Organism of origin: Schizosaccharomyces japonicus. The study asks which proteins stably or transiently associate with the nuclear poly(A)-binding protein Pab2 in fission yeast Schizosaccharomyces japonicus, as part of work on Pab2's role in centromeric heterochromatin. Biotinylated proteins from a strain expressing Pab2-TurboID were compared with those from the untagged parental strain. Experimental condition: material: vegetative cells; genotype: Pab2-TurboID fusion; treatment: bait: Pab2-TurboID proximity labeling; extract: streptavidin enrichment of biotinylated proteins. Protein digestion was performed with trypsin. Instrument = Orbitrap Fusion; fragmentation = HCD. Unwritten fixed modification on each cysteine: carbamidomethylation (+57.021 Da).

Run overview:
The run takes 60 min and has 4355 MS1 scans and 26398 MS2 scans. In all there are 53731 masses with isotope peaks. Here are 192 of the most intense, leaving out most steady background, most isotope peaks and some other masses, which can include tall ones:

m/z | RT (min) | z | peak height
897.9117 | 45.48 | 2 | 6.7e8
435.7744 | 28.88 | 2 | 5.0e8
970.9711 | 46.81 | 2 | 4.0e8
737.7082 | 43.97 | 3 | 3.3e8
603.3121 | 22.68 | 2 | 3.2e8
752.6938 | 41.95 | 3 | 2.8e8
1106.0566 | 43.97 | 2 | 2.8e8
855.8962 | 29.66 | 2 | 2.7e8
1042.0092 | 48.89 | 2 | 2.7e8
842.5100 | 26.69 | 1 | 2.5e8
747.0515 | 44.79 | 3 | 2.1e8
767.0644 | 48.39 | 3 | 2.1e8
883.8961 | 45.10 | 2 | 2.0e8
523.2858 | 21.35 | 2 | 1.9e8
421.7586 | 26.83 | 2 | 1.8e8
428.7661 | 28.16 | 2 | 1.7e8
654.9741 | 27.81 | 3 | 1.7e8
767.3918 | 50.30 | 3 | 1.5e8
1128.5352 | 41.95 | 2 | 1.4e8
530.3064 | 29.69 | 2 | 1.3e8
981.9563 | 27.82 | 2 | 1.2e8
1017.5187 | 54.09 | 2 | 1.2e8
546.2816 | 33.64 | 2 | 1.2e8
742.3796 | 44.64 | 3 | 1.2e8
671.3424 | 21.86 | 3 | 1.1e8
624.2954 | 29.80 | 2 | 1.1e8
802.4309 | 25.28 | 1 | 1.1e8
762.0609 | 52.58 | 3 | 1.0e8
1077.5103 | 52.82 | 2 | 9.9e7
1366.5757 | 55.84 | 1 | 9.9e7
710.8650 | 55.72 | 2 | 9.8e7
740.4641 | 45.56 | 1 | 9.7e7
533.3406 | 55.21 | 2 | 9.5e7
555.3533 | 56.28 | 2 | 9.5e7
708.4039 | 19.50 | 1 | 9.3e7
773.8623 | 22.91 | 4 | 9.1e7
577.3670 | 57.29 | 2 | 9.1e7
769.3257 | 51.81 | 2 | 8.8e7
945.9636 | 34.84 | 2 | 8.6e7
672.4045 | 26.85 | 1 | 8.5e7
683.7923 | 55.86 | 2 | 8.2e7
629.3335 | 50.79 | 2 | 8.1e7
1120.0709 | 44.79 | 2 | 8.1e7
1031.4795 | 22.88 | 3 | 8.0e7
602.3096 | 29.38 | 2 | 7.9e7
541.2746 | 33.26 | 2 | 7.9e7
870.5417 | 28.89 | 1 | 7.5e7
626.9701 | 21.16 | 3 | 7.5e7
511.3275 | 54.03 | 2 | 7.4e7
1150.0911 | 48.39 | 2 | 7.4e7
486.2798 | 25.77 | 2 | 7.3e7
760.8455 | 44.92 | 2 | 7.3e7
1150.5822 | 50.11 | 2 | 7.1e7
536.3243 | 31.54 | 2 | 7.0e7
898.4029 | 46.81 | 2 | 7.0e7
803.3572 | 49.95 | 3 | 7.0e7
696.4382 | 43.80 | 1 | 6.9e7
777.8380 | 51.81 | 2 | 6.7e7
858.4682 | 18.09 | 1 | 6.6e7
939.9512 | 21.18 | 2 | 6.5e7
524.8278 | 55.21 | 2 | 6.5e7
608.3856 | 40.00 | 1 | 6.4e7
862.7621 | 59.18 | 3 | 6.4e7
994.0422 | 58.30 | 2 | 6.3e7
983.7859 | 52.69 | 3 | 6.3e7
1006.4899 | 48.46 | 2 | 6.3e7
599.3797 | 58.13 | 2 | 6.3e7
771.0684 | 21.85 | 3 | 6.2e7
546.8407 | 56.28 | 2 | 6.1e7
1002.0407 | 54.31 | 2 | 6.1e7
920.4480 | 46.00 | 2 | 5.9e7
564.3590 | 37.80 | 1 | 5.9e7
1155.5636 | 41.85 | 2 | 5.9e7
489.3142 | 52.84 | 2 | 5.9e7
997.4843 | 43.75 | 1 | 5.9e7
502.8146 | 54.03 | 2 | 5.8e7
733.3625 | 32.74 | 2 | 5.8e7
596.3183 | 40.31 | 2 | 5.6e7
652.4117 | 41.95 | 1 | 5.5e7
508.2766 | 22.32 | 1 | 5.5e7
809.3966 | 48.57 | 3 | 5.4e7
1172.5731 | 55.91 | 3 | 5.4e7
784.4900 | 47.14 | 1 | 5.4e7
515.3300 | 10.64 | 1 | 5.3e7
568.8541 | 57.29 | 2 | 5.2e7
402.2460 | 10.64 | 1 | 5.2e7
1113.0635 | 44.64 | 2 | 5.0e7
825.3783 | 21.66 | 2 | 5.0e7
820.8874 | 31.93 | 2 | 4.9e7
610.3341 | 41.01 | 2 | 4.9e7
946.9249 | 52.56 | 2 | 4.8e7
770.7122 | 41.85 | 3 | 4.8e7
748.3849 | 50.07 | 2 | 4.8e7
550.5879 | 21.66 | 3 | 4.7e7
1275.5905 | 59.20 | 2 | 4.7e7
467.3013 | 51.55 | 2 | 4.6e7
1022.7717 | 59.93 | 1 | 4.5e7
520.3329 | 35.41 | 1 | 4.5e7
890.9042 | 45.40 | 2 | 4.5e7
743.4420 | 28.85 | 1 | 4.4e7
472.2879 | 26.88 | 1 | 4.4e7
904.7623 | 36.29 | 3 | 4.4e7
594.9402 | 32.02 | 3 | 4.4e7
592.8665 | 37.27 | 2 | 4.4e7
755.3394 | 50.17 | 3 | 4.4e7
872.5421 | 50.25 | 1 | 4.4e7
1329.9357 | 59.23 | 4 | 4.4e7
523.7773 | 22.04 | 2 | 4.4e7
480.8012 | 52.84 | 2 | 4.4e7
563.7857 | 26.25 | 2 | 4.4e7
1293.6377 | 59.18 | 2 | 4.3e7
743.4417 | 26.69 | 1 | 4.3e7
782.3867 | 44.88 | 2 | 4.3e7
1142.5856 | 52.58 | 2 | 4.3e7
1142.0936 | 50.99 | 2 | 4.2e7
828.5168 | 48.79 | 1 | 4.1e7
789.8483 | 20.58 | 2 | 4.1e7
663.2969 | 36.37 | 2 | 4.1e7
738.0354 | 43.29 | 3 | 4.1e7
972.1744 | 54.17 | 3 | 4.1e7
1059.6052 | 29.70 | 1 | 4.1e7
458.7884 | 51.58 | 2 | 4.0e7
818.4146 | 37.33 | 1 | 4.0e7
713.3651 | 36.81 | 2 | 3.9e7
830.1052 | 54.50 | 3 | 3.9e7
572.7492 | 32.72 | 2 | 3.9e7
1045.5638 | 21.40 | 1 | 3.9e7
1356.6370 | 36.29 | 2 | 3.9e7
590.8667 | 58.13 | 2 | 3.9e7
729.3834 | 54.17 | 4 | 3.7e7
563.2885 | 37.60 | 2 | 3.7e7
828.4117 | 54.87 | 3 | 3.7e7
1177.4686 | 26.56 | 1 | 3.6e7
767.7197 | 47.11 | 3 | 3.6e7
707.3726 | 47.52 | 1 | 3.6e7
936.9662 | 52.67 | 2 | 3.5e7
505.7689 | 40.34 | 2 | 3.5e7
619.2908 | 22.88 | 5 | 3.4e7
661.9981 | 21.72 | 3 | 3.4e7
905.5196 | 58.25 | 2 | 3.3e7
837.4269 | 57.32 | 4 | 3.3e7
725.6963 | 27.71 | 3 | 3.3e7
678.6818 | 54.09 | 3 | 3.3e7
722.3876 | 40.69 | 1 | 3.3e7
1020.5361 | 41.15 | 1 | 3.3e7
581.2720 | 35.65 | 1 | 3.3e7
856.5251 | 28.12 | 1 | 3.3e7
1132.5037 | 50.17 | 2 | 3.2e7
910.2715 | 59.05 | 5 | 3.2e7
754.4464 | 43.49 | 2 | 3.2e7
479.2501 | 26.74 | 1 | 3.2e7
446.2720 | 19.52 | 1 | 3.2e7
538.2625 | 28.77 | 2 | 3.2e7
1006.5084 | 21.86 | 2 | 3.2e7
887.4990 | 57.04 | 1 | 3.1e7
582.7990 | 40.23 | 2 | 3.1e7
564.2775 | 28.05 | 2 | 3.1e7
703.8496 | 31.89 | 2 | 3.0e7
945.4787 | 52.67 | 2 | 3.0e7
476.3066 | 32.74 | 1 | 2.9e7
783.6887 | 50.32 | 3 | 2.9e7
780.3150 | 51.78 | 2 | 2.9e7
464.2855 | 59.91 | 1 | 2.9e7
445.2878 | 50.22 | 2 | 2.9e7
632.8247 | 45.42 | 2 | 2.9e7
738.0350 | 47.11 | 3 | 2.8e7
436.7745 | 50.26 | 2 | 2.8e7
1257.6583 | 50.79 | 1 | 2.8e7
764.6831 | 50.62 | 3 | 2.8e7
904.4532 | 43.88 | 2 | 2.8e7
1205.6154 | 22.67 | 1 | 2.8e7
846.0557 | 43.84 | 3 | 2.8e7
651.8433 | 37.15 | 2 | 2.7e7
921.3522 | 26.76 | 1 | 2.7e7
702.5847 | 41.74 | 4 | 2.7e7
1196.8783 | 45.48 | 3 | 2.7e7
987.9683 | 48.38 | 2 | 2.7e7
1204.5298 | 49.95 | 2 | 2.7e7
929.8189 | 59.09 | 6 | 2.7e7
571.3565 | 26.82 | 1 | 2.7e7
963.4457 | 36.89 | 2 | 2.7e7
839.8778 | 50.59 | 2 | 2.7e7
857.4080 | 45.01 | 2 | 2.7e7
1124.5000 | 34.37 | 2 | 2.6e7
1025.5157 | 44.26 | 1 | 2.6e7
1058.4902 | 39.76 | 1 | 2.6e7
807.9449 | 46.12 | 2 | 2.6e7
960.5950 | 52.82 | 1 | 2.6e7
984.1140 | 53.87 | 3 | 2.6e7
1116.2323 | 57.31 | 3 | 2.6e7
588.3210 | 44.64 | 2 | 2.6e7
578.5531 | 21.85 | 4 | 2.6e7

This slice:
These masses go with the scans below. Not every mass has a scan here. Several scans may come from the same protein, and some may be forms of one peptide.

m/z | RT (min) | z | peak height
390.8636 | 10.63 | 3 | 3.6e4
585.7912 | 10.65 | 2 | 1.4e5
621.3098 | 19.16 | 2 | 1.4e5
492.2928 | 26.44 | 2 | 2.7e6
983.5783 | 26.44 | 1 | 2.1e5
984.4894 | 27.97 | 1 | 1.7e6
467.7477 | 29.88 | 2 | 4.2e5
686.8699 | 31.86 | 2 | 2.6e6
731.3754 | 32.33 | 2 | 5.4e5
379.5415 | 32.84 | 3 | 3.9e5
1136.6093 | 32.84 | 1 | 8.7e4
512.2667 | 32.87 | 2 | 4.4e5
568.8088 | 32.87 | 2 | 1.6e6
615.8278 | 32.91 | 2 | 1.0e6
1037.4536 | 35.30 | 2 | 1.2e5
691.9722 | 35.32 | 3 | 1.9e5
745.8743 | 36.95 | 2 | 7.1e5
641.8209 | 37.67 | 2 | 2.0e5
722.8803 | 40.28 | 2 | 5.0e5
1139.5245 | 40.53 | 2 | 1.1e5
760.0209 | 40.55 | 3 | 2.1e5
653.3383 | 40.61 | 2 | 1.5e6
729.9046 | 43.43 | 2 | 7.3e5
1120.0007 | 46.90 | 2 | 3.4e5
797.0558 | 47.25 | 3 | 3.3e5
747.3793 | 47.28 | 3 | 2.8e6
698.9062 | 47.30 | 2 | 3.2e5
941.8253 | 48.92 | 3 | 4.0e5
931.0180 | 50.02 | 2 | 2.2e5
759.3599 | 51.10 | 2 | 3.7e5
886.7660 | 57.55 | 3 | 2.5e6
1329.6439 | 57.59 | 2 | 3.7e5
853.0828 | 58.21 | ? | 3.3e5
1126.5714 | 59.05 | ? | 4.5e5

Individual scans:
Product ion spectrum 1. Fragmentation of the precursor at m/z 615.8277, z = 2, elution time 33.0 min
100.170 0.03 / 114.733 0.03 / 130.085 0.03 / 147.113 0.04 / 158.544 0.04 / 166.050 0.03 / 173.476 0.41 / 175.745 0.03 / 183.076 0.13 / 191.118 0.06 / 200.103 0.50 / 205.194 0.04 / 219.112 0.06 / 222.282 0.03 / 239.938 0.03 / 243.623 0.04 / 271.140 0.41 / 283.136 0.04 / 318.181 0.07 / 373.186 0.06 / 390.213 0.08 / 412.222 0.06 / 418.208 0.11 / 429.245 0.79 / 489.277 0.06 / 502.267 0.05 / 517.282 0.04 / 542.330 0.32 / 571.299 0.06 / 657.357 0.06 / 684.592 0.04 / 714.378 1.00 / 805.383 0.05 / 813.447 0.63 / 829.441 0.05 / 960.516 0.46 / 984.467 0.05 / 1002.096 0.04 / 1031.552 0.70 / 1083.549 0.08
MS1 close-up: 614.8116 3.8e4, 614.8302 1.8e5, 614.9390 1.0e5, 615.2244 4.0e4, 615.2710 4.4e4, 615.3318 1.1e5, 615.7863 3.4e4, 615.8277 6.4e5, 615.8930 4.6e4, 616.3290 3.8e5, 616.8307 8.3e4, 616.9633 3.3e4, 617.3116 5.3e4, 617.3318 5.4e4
Ions assigned:
147.11 y1
429.25 y4
542.33 y5
657.36 y6
714.38 y7
813.45 y8
960.52 y9
1031.55 y10
200.10 b2
271.14 b3
418.21 b4
517.28 b5
130.09 y1-NH3
412.22 y4-NH3
571.30 y11-H2O++
183.08 b2-NH3
390.21 a4
191.12 internal AF-CO
219.11 internal AF
318.18 internal AFV
Proposed peptide: AQAFVGDIPNAK
Probability correct: 99%
Protein: Saccharopine dehydrogenase [NADP(+), L-glutamate-forming] (lys9, B6JXD3)

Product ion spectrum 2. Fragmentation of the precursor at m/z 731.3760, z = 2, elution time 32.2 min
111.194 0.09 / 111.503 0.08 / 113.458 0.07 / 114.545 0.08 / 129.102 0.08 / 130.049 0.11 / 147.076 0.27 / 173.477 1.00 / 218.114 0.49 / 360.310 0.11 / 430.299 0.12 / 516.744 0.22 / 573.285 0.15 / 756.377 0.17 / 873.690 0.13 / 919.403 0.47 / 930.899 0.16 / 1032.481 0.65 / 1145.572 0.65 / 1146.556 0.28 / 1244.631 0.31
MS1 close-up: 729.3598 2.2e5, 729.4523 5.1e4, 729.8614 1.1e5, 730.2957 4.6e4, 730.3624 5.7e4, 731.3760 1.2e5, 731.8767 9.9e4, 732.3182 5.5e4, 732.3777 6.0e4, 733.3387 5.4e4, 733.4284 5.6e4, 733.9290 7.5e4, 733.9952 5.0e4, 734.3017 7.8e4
Ions assigned:
147.08 y1
218.11 y2
919.40 b9
1032.48 b10
516.74 b10++
1145.57 b11
573.29 b11++
1244.63 b12
130.05 y1-NH3
Proposed peptide: SSSKPSETDLLVAQ
Probability correct: 90%
Protein: 40S ribosomal protein S7 (rps7, B6JZK6)

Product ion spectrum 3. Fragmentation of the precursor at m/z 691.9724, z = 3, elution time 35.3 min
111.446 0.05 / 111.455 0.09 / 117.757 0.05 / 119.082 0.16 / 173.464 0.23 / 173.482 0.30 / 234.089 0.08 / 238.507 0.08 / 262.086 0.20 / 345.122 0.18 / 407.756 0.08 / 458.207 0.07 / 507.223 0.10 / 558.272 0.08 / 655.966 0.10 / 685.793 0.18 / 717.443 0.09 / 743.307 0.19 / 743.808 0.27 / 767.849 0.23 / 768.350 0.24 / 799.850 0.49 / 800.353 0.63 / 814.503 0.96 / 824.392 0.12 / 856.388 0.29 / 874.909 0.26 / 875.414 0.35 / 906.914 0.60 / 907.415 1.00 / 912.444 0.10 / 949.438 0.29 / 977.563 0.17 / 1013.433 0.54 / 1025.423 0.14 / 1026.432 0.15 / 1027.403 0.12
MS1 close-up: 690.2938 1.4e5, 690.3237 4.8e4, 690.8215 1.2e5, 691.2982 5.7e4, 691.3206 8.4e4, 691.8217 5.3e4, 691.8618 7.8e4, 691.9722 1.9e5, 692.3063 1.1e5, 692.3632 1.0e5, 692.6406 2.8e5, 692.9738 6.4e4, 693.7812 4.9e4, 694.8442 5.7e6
Ions assigned:
1013.43 y9
507.22 y9++
685.79 y12++
743.31 y13++
799.85 y14++
856.39 y15++
906.91 y16++
262.09 b2
949.44 y9-CH4SO
767.85 y14-CH4SO++
824.39 y15-CH4SO++
345.12 b3-H2O
458.21 b4-H2O
234.09 a2
743.81 y13++ isotope
768.35 y14-CH4SO++ isotope
800.35 y14++ isotope
907.42 y16++ isotope
Proposed peptide: TCTILDYGHPDGYTSM[+15.9949]AR
Probability correct: 90%
Protein: Saccharopine dehydrogenase [NADP(+), L-glutamate-forming] (lys9, B6JXD3)

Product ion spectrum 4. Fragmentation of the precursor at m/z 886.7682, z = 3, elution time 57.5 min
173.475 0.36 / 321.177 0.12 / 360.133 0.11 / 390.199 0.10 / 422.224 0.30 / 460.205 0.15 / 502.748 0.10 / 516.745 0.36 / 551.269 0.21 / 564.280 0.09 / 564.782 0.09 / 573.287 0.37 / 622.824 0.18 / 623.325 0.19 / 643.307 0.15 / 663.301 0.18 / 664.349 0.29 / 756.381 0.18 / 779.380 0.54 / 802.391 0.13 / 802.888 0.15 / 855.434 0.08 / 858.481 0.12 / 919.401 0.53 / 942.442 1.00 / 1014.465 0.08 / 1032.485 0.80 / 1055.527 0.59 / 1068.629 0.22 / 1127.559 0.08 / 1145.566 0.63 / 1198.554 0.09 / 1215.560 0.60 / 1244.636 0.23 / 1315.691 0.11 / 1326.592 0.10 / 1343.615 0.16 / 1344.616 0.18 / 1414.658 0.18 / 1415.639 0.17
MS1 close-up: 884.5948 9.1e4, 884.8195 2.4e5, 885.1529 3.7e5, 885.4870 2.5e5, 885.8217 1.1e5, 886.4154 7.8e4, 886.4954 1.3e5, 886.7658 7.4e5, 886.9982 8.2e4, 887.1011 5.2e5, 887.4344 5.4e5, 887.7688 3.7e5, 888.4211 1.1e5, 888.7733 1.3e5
Against scan 2, the neutral mass is about 1196.55 Da heavier. Recurring here: scan 2's b9, b10, b10++, b11, b11++ and b12. Shifted by that mass: that scan's y1 to 1343.62 (y11 here), y2 to 1414.66 (y12 here).
Ions assigned:
321.18 y3
422.22 y4
551.27 y5
664.35 y6
779.38 y7
942.44 y8
1055.53 y9
1215.56 y10
1343.62 y11
1414.66 y12
390.20 b4
919.40 b9
460.21 b9++
1032.49 b10
516.75 b10++
1145.57 b11
573.29 b11++
1244.64 b12
622.82 b12++
802.39 b15++
1326.59 y11-NH3
663.30 y11-H2O++
1014.47 b10-H2O
1127.56 b11-H2O
564.28 b11-H2O++
564.78 b11-NH3++
360.13 internal AQC
623.33 b12++ isotope
802.89 b15++ isotope
1344.62 y11 isotope
Proposed peptide: SSSKPSETDLLVAQCLYDLETSSK
Probability correct: 99%
Protein: 40S ribosomal protein S7 (rps7, B6JZK6)

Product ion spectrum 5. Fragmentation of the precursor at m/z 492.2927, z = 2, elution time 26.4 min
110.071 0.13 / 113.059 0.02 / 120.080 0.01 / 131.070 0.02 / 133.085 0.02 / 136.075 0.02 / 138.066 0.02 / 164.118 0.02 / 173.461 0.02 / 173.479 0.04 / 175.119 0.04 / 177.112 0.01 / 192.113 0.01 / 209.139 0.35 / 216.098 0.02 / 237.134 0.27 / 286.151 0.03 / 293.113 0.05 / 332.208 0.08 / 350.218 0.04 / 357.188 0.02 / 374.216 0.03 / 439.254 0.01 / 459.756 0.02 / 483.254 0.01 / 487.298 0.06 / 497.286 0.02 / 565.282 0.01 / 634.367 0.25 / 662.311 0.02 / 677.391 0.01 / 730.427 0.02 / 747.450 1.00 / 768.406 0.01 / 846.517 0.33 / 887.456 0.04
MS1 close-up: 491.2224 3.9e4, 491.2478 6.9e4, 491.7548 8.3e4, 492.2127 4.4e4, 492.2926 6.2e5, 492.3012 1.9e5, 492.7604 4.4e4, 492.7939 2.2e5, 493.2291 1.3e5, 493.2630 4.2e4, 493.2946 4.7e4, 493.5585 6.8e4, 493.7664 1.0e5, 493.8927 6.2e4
Ions assigned:
175.12 y1
374.22 y3
487.30 y4
634.37 y5
747.45 y6
846.52 y7
237.13 b2
350.22 b3
497.29 b4
286.15 y2-NH3
357.19 y3-NH3
730.43 y6-NH3
332.21 b3-H2O
209.14 a2
110.07 Imm-H
120.08 Imm-F
Proposed peptide: HVIFIAQR
Probability correct: 99%
Protein: 40S ribosomal protein S7 (rps7, B6JZK6)

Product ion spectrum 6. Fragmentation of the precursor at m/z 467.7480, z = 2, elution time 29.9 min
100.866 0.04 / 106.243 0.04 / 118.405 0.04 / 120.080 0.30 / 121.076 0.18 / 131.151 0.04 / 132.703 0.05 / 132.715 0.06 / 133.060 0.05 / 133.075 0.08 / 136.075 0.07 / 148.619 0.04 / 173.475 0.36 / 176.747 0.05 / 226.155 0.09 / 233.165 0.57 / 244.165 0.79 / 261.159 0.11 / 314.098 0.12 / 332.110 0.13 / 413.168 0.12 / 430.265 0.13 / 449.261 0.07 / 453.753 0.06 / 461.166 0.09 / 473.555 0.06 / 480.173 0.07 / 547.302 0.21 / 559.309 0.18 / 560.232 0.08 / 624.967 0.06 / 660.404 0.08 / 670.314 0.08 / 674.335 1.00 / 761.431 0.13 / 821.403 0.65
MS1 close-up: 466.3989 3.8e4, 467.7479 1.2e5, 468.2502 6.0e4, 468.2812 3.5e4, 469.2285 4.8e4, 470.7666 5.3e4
Ions assigned:
244.17 y2
430.27 y4
559.31 y5
674.34 y6
821.40 y7
261.16 b2
226.16 y2-H2O
233.17 a2
314.10 internal DES-H2O
332.11 internal DES
120.08 Imm-F
Proposed peptide: LFDESVPK
Probability correct: 99%
Protein: Peptidyl-prolyl cis-trans isomerase (SJAG_01246, B6K057)

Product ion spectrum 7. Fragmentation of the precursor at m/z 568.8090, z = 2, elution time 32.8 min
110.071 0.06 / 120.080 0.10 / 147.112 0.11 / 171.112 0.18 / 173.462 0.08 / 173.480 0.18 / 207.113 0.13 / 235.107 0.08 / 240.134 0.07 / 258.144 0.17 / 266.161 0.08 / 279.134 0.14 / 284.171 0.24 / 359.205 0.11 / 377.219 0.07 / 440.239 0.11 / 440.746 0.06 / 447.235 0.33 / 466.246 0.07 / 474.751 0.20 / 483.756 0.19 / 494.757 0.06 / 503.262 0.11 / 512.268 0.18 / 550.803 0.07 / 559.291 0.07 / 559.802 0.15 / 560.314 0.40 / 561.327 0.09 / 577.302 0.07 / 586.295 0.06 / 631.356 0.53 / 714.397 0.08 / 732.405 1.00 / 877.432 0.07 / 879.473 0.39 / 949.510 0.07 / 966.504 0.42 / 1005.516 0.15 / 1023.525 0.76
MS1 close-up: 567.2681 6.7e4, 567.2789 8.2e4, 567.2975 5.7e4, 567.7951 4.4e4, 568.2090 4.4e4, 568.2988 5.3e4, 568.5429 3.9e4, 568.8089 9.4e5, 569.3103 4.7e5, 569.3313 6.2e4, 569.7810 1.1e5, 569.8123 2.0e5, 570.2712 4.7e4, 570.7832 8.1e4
Ions assigned:
147.11 y1
284.17 y2
447.24 y3
560.31 y4
631.36 y5
732.41 y6
879.47 y7
440.24 y7++
966.50 y8
483.76 y8++
1023.53 y9
512.27 y9++
171.11 b2
258.14 b3
577.30 b6
266.16 y2-H2O
714.40 y6-H2O
474.75 y8-H2O++
1005.52 y9-H2O
503.26 y9-H2O++
240.13 b3-H2O
559.29 b6-H2O
559.80 precursor-H2O++
207.11 internal SF-CO
235.11 internal SF
110.07 Imm-H
120.08 Imm-F
Proposed peptide: LGSFTAIYHK
Probability correct: 99%
Protein: 40S ribosomal protein S7 (rps7, B6JZK6)

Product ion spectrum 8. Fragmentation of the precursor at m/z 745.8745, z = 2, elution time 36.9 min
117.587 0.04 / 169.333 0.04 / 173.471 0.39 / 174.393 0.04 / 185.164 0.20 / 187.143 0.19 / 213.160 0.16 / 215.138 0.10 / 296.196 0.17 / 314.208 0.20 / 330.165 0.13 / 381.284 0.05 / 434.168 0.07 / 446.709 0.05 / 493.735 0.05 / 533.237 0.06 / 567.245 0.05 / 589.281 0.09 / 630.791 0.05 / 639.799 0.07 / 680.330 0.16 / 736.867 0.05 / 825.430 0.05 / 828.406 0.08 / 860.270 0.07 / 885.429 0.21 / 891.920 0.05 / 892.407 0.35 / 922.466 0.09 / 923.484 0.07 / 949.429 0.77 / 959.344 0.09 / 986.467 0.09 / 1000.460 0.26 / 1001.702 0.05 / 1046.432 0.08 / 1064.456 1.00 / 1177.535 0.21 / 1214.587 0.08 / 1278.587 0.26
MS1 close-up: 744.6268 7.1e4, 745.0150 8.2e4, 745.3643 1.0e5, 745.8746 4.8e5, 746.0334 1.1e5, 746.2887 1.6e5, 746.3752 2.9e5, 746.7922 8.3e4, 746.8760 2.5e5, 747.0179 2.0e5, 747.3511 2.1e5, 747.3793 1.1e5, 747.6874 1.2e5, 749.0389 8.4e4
Ions assigned:
567.25 y5
680.33 y6
892.41 y8
446.71 y8++
949.43 y9
1064.46 y10
1177.54 y11
1278.59 y12
639.80 y12++
213.16 b2
314.21 b3
828.41 y8-CH4SO
885.43 y9-CH4SO
1000.46 y10-CH4SO
1214.59 y12-CH4SO
630.79 y12-H2O++
296.20 b3-H2O
185.16 a2
736.87 precursor-H2O++
187.14 internal TI-CO
215.14 internal TI
330.17 internal TID
Proposed peptide: LVTIDGPDLM[+15.9949]DSAK
Probability correct: 99%
Protein: Saccharopine dehydrogenase [NADP(+), L-glutamate-forming] (lys9, B6JXD3)

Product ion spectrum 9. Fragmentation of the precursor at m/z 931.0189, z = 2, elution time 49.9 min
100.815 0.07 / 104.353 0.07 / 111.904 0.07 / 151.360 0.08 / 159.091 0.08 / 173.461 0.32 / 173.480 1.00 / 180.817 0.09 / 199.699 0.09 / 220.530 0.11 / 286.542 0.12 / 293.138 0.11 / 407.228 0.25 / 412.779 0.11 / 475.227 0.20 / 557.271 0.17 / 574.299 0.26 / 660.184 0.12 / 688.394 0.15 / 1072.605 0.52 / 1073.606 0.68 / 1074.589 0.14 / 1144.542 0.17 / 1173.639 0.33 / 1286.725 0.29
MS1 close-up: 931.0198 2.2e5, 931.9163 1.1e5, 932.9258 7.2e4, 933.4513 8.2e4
Ions assigned:
407.23 y3
688.39 y6
1072.61 y10
1173.64 y11
1286.73 y12
475.23 b4
574.30 b5
557.27 b5-NH3
1073.61 y10 isotope
Proposed peptide: VFNNVLTPVTSPALPYK via the M+1 peak
Probability correct: 90%
Protein: Pentafunctional AROM polypeptide (aro1, B6JVD0)

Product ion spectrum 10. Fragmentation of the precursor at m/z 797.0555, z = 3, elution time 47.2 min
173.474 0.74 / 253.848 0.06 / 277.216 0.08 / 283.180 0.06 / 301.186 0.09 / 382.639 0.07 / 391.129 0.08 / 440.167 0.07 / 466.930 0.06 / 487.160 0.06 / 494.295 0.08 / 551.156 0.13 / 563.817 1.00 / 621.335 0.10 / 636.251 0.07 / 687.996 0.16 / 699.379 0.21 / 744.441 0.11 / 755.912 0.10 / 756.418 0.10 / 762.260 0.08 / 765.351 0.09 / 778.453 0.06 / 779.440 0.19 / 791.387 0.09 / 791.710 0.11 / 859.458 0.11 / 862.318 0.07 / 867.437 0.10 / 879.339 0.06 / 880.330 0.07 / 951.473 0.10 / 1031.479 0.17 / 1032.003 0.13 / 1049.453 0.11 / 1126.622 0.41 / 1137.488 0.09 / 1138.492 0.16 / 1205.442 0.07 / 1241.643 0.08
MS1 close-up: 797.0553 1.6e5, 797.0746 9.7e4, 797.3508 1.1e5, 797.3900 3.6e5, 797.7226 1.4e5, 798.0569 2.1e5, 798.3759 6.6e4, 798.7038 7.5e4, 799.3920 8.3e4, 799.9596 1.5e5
Ions assigned:
494.30 y4
744.44 y6
859.46 y7
1126.62 y10
563.82 y10++
1241.64 y11
621.34 y11++
699.38 y13++
755.91 y14++
636.25 b6
879.34 b8
1049.45 b10
862.32 b8-NH3
791.39 precursor-NH3+++
391.13 internal M[+15.9949]NE
551.16 internal CM[+15.9949]NE
756.42 y14++ isotope
Proposed peptide: AGSICM[+15.9949]NEIGVDPGLDHLYAIK
Probability correct: 90%
Protein: Saccharopine dehydrogenase [NADP(+), L-glutamate-forming] (lys9, B6JXD3)

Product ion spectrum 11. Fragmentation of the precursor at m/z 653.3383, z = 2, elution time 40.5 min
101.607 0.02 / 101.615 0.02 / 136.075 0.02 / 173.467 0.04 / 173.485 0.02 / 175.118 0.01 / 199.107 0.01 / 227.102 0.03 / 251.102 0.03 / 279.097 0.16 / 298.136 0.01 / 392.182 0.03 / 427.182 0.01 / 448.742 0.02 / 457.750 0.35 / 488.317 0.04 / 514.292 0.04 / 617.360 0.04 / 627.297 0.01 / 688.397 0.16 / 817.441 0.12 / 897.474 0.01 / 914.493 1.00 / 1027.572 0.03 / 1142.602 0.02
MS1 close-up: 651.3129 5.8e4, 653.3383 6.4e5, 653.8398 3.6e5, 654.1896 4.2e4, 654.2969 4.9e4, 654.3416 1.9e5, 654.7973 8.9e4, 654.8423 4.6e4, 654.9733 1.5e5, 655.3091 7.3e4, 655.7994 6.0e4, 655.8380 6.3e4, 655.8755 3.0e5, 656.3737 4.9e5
Ions assigned:
175.12 y1
488.32 y4
617.36 y5
688.40 y6
817.44 y7
914.49 y8
457.75 y8++
1027.57 y9
514.29 y9++
1142.60 y10
279.10 b2
392.18 b3
448.74 y8-H2O++
251.10 a2
199.11 internal PE-CO
227.10 internal PE
298.14 internal PEA
427.18 internal PEAE
627.30 internal PEAETV
136.08 Imm-Y
Proposed peptide: YDIPEAETVIR
Probability correct: 99%
Protein: Saccharopine dehydrogenase [NADP(+), L-glutamate-forming] (lys9, B6JXD3)

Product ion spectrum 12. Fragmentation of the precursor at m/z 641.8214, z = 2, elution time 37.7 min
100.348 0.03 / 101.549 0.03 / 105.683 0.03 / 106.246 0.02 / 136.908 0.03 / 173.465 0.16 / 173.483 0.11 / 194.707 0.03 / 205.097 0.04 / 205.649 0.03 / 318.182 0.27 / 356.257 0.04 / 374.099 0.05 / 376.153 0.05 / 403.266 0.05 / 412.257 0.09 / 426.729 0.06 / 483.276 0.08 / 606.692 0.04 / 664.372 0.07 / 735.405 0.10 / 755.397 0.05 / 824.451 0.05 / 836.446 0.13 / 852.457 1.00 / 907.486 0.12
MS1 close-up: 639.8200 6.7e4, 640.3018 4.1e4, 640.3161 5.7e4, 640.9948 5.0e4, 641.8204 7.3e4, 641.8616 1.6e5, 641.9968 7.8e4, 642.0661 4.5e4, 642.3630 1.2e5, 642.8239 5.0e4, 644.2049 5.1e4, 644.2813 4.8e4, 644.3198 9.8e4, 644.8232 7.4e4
Ions assigned:
664.37 y6
735.41 y7
836.45 y8
907.49 y9
376.15 b3
Proposed peptide: LDM[+15.9949]ATAFGDVVK
Probability correct: 90%
Protein: Pentafunctional AROM polypeptide (aro1, B6JVD0)

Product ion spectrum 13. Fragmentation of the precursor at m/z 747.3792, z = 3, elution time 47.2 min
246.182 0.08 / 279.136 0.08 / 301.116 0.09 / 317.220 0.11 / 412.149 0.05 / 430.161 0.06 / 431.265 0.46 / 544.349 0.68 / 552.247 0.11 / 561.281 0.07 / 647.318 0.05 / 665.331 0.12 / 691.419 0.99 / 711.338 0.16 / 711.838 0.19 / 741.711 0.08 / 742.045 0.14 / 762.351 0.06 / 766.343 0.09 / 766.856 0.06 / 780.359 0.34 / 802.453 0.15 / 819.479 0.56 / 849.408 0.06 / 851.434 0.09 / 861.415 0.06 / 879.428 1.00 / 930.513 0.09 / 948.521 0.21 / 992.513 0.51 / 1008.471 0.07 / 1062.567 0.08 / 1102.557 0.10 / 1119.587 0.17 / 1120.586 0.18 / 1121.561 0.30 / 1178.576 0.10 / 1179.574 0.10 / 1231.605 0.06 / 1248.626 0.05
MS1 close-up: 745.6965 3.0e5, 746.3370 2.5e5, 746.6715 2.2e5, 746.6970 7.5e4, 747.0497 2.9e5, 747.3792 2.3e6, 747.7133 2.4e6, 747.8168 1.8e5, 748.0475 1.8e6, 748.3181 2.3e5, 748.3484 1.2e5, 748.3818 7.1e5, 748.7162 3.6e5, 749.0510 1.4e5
Ions assigned: no assignments
Proposed peptide: unidentified

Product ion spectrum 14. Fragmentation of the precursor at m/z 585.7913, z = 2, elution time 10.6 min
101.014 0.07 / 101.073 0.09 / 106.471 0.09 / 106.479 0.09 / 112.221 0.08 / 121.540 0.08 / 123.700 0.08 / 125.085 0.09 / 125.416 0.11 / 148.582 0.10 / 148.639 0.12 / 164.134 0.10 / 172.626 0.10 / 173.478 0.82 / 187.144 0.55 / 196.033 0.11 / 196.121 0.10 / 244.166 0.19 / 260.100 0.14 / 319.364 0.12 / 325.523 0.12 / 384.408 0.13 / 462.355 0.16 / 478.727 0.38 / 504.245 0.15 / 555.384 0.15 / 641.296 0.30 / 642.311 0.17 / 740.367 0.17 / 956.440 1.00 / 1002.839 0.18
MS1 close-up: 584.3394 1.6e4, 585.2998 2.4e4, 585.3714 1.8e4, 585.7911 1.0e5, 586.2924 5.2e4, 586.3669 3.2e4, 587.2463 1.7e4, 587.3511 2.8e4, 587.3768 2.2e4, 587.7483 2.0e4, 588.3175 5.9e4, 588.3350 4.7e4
Ions assigned:
504.25 y5
641.30 y6
740.37 y7
956.44 y9
478.73 y9++
187.14 a2
Proposed peptide: TISEVHNEGGK
Probability correct: 90%
Protein: Saccharopine dehydrogenase [NADP(+), L-glutamate-forming] (lys9, B6JXD3)

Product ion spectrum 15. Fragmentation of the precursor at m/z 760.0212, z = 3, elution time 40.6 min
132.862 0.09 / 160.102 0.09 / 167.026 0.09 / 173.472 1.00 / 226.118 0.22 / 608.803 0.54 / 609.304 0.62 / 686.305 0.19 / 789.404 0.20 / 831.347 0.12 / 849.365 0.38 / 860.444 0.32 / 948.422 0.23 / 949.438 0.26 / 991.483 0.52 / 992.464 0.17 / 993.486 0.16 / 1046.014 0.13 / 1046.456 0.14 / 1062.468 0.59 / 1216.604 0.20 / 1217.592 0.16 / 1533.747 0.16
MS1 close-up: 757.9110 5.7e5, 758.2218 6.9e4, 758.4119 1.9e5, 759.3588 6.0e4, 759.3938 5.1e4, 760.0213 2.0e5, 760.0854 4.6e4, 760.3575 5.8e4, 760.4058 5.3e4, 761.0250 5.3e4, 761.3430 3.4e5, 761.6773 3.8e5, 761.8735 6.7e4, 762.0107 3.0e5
Ions assigned:
789.40 y7
860.44 y8
991.48 y9
1216.60 y11
608.80 y11++
686.31 b6
849.37 b7
948.42 b8
1062.47 b9
831.35 b7-H2O
609.30 y11++ isotope
Proposed peptide: HVCTTSYVNPQMAELEEAAK
Probability correct: 90%
Protein: Saccharopine dehydrogenase [NADP(+), L-glutamate-forming] (lys9, B6JXD3)

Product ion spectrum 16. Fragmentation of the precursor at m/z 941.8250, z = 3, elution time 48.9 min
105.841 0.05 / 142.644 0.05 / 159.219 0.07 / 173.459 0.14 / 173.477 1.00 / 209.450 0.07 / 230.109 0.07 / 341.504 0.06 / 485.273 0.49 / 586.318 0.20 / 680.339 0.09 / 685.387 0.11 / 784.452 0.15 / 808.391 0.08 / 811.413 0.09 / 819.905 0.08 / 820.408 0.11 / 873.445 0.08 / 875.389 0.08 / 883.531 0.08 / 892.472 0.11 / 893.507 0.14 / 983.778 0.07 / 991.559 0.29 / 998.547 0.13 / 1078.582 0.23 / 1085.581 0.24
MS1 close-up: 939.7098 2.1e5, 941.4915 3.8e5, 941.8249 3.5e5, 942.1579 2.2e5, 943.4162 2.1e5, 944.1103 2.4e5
Ions assigned:
485.27 y5
586.32 y6
685.39 y7
784.45 y8
883.53 y9
998.55 y10
1085.58 y11
892.47 b8
991.56 b9
1078.58 b10
819.91 b15++
820.41 b15++ isotope
Proposed peptide: VVLSHDIQVSPFDNSVSDVVVTPPGSK via the M+1 peak
Probability correct: 90%
Protein: Pentafunctional AROM polypeptide (aro1, B6JVD0)

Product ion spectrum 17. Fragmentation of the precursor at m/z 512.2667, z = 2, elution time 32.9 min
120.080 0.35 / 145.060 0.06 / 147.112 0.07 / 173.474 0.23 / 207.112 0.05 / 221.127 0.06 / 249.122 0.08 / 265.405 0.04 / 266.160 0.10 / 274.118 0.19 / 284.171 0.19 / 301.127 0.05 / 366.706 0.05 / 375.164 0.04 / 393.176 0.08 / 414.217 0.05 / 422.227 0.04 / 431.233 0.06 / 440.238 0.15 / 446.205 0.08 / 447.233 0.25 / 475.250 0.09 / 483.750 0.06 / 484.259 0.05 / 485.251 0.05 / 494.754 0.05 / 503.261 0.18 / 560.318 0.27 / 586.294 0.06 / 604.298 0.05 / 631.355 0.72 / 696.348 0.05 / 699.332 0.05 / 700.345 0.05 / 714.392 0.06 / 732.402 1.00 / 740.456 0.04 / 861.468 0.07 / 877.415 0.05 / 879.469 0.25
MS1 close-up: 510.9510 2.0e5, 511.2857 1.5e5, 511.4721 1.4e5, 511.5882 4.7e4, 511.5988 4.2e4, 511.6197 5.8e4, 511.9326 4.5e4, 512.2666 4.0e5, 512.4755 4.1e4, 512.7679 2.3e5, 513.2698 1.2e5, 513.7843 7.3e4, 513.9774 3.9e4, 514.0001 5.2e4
Against scan 7, the neutral mass is about 113.08 Da lighter. The two peak together, so the shorter may have broken off the longer in the ion source. The peaks in common include scan 7's y2, y3, y4, y5, y6, y7, y7++ and y8++. Moved by the same mass: scan 7's b3 to 145.06 (b2 here).
Ions assigned:
147.11 y1
284.17 y2
447.23 y3
560.32 y4
631.36 y5
732.40 y6
366.71 y6++
879.47 y7
440.24 y7++
483.75 y8++
145.06 b2
393.18 b4
877.42 b8
266.16 y2-H2O
714.39 y6-H2O
431.23 y7-H2O++
274.12 b3-H2O
375.16 b4-H2O
446.21 b5-H2O
503.26 precursor-H2O++
221.13 internal FT-CO
249.12 internal FT
301.13 internal YH
485.25 internal AIYH
120.08 Imm-F
Proposed peptide: GSFTAIYHK
Probability correct: 99%
Protein: 40S ribosomal protein S7 (rps7, B6JZK6)

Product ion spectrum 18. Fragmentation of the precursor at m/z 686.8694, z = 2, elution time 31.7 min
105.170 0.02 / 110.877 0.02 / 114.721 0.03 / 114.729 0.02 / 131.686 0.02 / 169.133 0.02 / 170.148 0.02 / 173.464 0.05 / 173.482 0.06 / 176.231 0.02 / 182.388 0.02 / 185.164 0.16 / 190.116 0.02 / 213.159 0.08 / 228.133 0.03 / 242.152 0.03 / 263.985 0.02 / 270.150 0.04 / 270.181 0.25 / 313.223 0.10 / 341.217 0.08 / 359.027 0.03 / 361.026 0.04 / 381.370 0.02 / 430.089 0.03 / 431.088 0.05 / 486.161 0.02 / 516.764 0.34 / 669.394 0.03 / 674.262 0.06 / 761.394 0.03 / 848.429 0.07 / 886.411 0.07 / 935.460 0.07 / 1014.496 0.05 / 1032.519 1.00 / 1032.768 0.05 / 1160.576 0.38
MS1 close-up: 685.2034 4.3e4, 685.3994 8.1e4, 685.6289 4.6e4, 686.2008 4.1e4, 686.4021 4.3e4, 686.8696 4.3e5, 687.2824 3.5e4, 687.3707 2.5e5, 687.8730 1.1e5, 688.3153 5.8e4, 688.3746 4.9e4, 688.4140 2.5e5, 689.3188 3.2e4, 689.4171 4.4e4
Ions assigned:
761.39 y7
848.43 y8
935.46 y9
1032.52 y10
516.76 y10++
1160.58 y12
213.16 b2
270.18 b3
341.22 b4
1014.50 y10-H2O
185.16 a2
313.22 a4
Proposed peptide: VIGAPSSSEADLVK
Probability correct: 90%
Protein: Saccharopine dehydrogenase [NADP(+), L-glutamate-forming] (lys9, B6JXD3)

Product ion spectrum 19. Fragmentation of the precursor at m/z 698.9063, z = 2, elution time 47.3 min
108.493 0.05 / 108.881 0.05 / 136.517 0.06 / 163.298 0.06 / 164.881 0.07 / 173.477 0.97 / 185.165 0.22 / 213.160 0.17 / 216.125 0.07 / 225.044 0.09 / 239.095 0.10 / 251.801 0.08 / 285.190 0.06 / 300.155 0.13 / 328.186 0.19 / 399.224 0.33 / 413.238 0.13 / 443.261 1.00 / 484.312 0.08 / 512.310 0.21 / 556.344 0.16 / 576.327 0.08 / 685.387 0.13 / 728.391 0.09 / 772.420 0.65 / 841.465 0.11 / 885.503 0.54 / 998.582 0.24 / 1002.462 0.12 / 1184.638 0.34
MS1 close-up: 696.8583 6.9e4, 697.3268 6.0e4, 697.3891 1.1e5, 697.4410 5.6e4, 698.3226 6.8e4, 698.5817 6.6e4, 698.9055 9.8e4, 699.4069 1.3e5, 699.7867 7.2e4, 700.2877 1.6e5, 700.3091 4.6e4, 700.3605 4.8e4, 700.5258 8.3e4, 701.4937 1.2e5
Ions assigned:
443.26 y4
556.34 y5
685.39 y6
772.42 y7
885.50 y8
998.58 y9
213.16 b2
328.19 b3
399.22 b4
512.31 b5
841.47 b8
185.17 a2
484.31 a5
300.16 internal IDA
413.24 internal IDAL
Proposed peptide: VIDALLSEIPAQK
Probability correct: 99%
Protein: Pentafunctional AROM polypeptide (aro1, B6JVD0)

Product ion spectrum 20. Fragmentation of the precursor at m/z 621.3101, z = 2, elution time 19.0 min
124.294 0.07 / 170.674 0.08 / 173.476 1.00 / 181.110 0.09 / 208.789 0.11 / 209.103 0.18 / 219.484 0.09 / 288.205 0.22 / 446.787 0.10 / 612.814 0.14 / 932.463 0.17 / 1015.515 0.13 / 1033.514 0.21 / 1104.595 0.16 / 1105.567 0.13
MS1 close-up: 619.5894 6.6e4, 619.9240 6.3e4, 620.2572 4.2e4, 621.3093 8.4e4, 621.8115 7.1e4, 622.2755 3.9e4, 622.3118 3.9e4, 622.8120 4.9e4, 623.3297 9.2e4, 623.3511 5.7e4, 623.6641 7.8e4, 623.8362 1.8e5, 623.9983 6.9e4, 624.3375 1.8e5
Ions assigned:
288.21 y2
932.46 y8
1033.51 y9
209.10 b2
1015.52 y9-H2O
181.11 a2
Proposed peptide: HATVVSDEDIR
Probability correct: 90%
Protein: Pentafunctional AROM polypeptide (aro1, B6JVD0)

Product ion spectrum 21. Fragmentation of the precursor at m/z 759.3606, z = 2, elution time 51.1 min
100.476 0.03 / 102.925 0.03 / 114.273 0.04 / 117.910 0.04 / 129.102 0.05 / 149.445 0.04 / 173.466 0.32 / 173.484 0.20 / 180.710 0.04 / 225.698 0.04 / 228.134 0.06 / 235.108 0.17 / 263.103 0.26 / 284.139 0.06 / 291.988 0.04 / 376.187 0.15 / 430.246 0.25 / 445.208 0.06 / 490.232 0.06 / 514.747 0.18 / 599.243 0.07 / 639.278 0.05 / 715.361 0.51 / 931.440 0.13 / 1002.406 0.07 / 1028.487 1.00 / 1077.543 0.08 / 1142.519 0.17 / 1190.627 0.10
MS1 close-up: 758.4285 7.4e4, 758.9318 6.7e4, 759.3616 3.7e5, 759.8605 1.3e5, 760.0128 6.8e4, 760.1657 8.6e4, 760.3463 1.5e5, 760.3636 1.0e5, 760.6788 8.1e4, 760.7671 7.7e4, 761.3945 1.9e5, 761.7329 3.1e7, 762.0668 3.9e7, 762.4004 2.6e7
Ions assigned:
430.25 y3
715.36 y6
931.44 y8
1028.49 y9
514.75 y9++
263.10 b2
376.19 b3
490.23 b4
129.10 y1-H2O
235.11 a2
228.13 internal LN
284.14 internal PW
Proposed peptide: DFLNPSEPGMPWK
Probability correct: 99%
Protein: Saccharopine dehydrogenase [NADP(+), L-glutamate-forming] (lys9, B6JXD3)

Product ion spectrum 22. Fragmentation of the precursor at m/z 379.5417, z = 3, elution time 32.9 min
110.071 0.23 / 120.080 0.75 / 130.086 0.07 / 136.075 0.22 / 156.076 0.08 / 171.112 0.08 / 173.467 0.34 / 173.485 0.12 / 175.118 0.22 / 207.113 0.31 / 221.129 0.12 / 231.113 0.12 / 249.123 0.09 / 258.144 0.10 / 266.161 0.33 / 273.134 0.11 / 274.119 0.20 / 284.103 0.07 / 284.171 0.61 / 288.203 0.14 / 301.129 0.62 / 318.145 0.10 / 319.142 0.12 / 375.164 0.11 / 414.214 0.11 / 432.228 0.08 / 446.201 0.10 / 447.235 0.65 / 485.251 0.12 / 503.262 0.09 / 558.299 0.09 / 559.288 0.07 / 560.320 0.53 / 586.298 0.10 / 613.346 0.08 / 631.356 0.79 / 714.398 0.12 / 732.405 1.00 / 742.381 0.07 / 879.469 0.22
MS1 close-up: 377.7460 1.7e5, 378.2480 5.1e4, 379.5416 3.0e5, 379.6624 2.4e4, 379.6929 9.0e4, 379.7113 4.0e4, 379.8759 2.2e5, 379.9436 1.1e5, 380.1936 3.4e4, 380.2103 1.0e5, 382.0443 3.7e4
Same neutral mass as scan 7, at another charge and at about the same time. Recurring here: scan 7's b2, b3, y2, y3, y4, y5, y6 and y7.
Ions assigned:
284.17 y2
447.24 y3
560.32 y4
631.36 y5
732.41 y6
879.47 y7
171.11 b2
258.14 b3
130.09 y1-NH3
266.16 y2-H2O
714.40 y6-H2O
503.26 y9-H2O++
559.29 b6-H2O
221.13 internal FT-CO
231.11 internal FT-H2O
249.12 internal FT
273.13 internal YH-CO
301.13 internal YH
414.21 internal IYH
485.25 internal AIYH
110.07 Imm-H
120.08 Imm-F
136.08 Imm-Y
Proposed peptide: LGSFTAIYHK
Probability correct: 99%
Protein: 40S ribosomal protein S7 (rps7, B6JZK6)

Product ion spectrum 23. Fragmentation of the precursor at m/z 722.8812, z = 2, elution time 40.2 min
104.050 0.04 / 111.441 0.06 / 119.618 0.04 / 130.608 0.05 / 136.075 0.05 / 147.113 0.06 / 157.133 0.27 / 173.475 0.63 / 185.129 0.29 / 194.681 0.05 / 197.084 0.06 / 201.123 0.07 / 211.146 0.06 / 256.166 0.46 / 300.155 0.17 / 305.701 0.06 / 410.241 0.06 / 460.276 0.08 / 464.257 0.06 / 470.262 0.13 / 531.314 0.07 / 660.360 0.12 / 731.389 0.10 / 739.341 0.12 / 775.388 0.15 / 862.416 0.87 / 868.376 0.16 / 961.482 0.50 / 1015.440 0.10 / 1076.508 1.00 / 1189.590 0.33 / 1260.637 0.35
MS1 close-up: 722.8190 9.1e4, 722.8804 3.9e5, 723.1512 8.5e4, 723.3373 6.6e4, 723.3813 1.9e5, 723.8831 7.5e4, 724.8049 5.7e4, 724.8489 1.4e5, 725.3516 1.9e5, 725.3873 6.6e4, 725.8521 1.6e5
Ions assigned:
147.11 y1
460.28 y4
531.31 y5
660.36 y6
775.39 y7
862.42 y8
961.48 y9
1076.51 y10
1189.59 y11
1260.64 y12
185.13 b2
256.17 b3
157.13 a2
300.16 internal ALD
Proposed peptide: AIALDVSDEAALEK
Probability correct: 99%
Protein: Saccharopine dehydrogenase [NADP(+), L-glutamate-forming] (lys9, B6JXD3)

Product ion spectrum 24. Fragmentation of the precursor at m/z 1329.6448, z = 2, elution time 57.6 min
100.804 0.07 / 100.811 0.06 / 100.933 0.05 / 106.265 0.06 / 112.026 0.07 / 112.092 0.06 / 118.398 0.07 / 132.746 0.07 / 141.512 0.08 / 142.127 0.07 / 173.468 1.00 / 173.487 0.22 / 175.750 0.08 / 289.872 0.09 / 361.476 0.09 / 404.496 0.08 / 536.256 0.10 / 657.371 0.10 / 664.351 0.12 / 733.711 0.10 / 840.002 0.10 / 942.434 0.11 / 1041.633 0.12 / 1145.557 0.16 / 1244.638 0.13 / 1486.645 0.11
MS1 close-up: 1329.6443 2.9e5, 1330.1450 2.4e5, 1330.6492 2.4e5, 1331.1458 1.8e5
Same neutral mass as scan 4, at another charge and at about the same time. Recurring here: that scan's b11, b12, y6 and y8.
Ions assigned:
664.35 y6
942.43 y8
1145.56 b11
1244.64 b12
Proposed peptide: SSSKPSETDLLVAQCLYDLETSSK
Probability correct: 60%
Protein: 40S ribosomal protein S7 (rps7, B6JZK6), if the peptide is right

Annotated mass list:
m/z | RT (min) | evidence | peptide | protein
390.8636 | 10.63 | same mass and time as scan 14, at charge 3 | TISEVHNEGGK | lys9
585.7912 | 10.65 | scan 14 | TISEVHNEGGK | lys9
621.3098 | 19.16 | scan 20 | HATVVSDEDIR | aro1
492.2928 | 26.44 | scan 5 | HVIFIAQR | rps7
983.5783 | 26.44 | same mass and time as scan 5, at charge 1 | HVIFIAQR | rps7
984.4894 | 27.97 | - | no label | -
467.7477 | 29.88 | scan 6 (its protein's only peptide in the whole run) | LFDESVPK | Peptidyl-prolyl cis-trans isomerase (B6K057) (rests on one peptide)
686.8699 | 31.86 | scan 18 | VIGAPSSSEADLVK | lys9
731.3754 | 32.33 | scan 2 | SSSKPSETDLLVAQ | rps7
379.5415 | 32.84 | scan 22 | LGSFTAIYHK | rps7
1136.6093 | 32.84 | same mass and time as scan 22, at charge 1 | LGSFTAIYHK | rps7
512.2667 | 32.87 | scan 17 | GSFTAIYHK | rps7
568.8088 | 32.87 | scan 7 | LGSFTAIYHK | rps7
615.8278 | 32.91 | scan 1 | AQAFVGDIPNAK | lys9
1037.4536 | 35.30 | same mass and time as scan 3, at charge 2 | TCTILDYGHPDGYTSM[+15.9949]AR | lys9
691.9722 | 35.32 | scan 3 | TCTILDYGHPDGYTSM[+15.9949]AR | lys9
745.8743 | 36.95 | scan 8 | LVTIDGPDLM[+15.9949]DSAK | lys9
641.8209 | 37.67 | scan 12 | LDM[+15.9949]ATAFGDVVK | aro1
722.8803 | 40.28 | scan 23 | AIALDVSDEAALEK | lys9
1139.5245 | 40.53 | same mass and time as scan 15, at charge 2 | HVCTTSYVNPQMAELEEAAK | lys9
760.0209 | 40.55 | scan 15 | HVCTTSYVNPQMAELEEAAK | lys9
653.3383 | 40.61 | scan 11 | YDIPEAETVIR | lys9
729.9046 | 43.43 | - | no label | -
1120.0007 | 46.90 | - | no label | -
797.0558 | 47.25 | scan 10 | AGSICM[+15.9949]NEIGVDPGLDHLYAIK | lys9
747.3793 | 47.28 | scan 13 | no label | -
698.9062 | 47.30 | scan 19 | VIDALLSEIPAQK | aro1
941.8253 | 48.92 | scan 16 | VVLSHDIQVSPFDNSVSDVVVTPPGSK via the M+1 peak | aro1
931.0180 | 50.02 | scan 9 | VFNNVLTPVTSPALPYK via the M+1 peak | aro1
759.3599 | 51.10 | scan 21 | DFLNPSEPGMPWK | lys9
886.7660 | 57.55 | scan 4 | SSSKPSETDLLVAQCLYDLETSSK | rps7
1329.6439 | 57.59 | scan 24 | SSSKPSETDLLVAQCLYDLETSSK (uncertain) | rps7, if the peptide is right
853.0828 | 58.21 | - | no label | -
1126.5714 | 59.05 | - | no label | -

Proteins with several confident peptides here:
- Scans 1, 3, 8, 10, 11, 14, 15, 18, 21 and 23: 10 peptides of Saccharopine dehydrogenase [NADP(+), L-glutamate-forming] (lys9, B6JXD3). These scans cover residues 38-63, 93-112, 114-146, 194-207, 232-242, 269-281, 287-300 and 379-396 of its 450 residues.
- Scans 2, 4, 5, 7, 17 and 22: 5 peptides of 40S ribosomal protein S7 (rps7, B6JZK6). These scans cover residues 11-34, 91-98 and 168-177 of its 195 residues. Scan 24 may belong here too.
- Scans 9, 12, 16, 19 and 20: 5 peptides of Pentafunctional AROM polypeptide (aro1, B6JVD0). These scans cover residues 378-415, 1200-1211, 1254-1270 and 1502-1514 of its 1584 residues.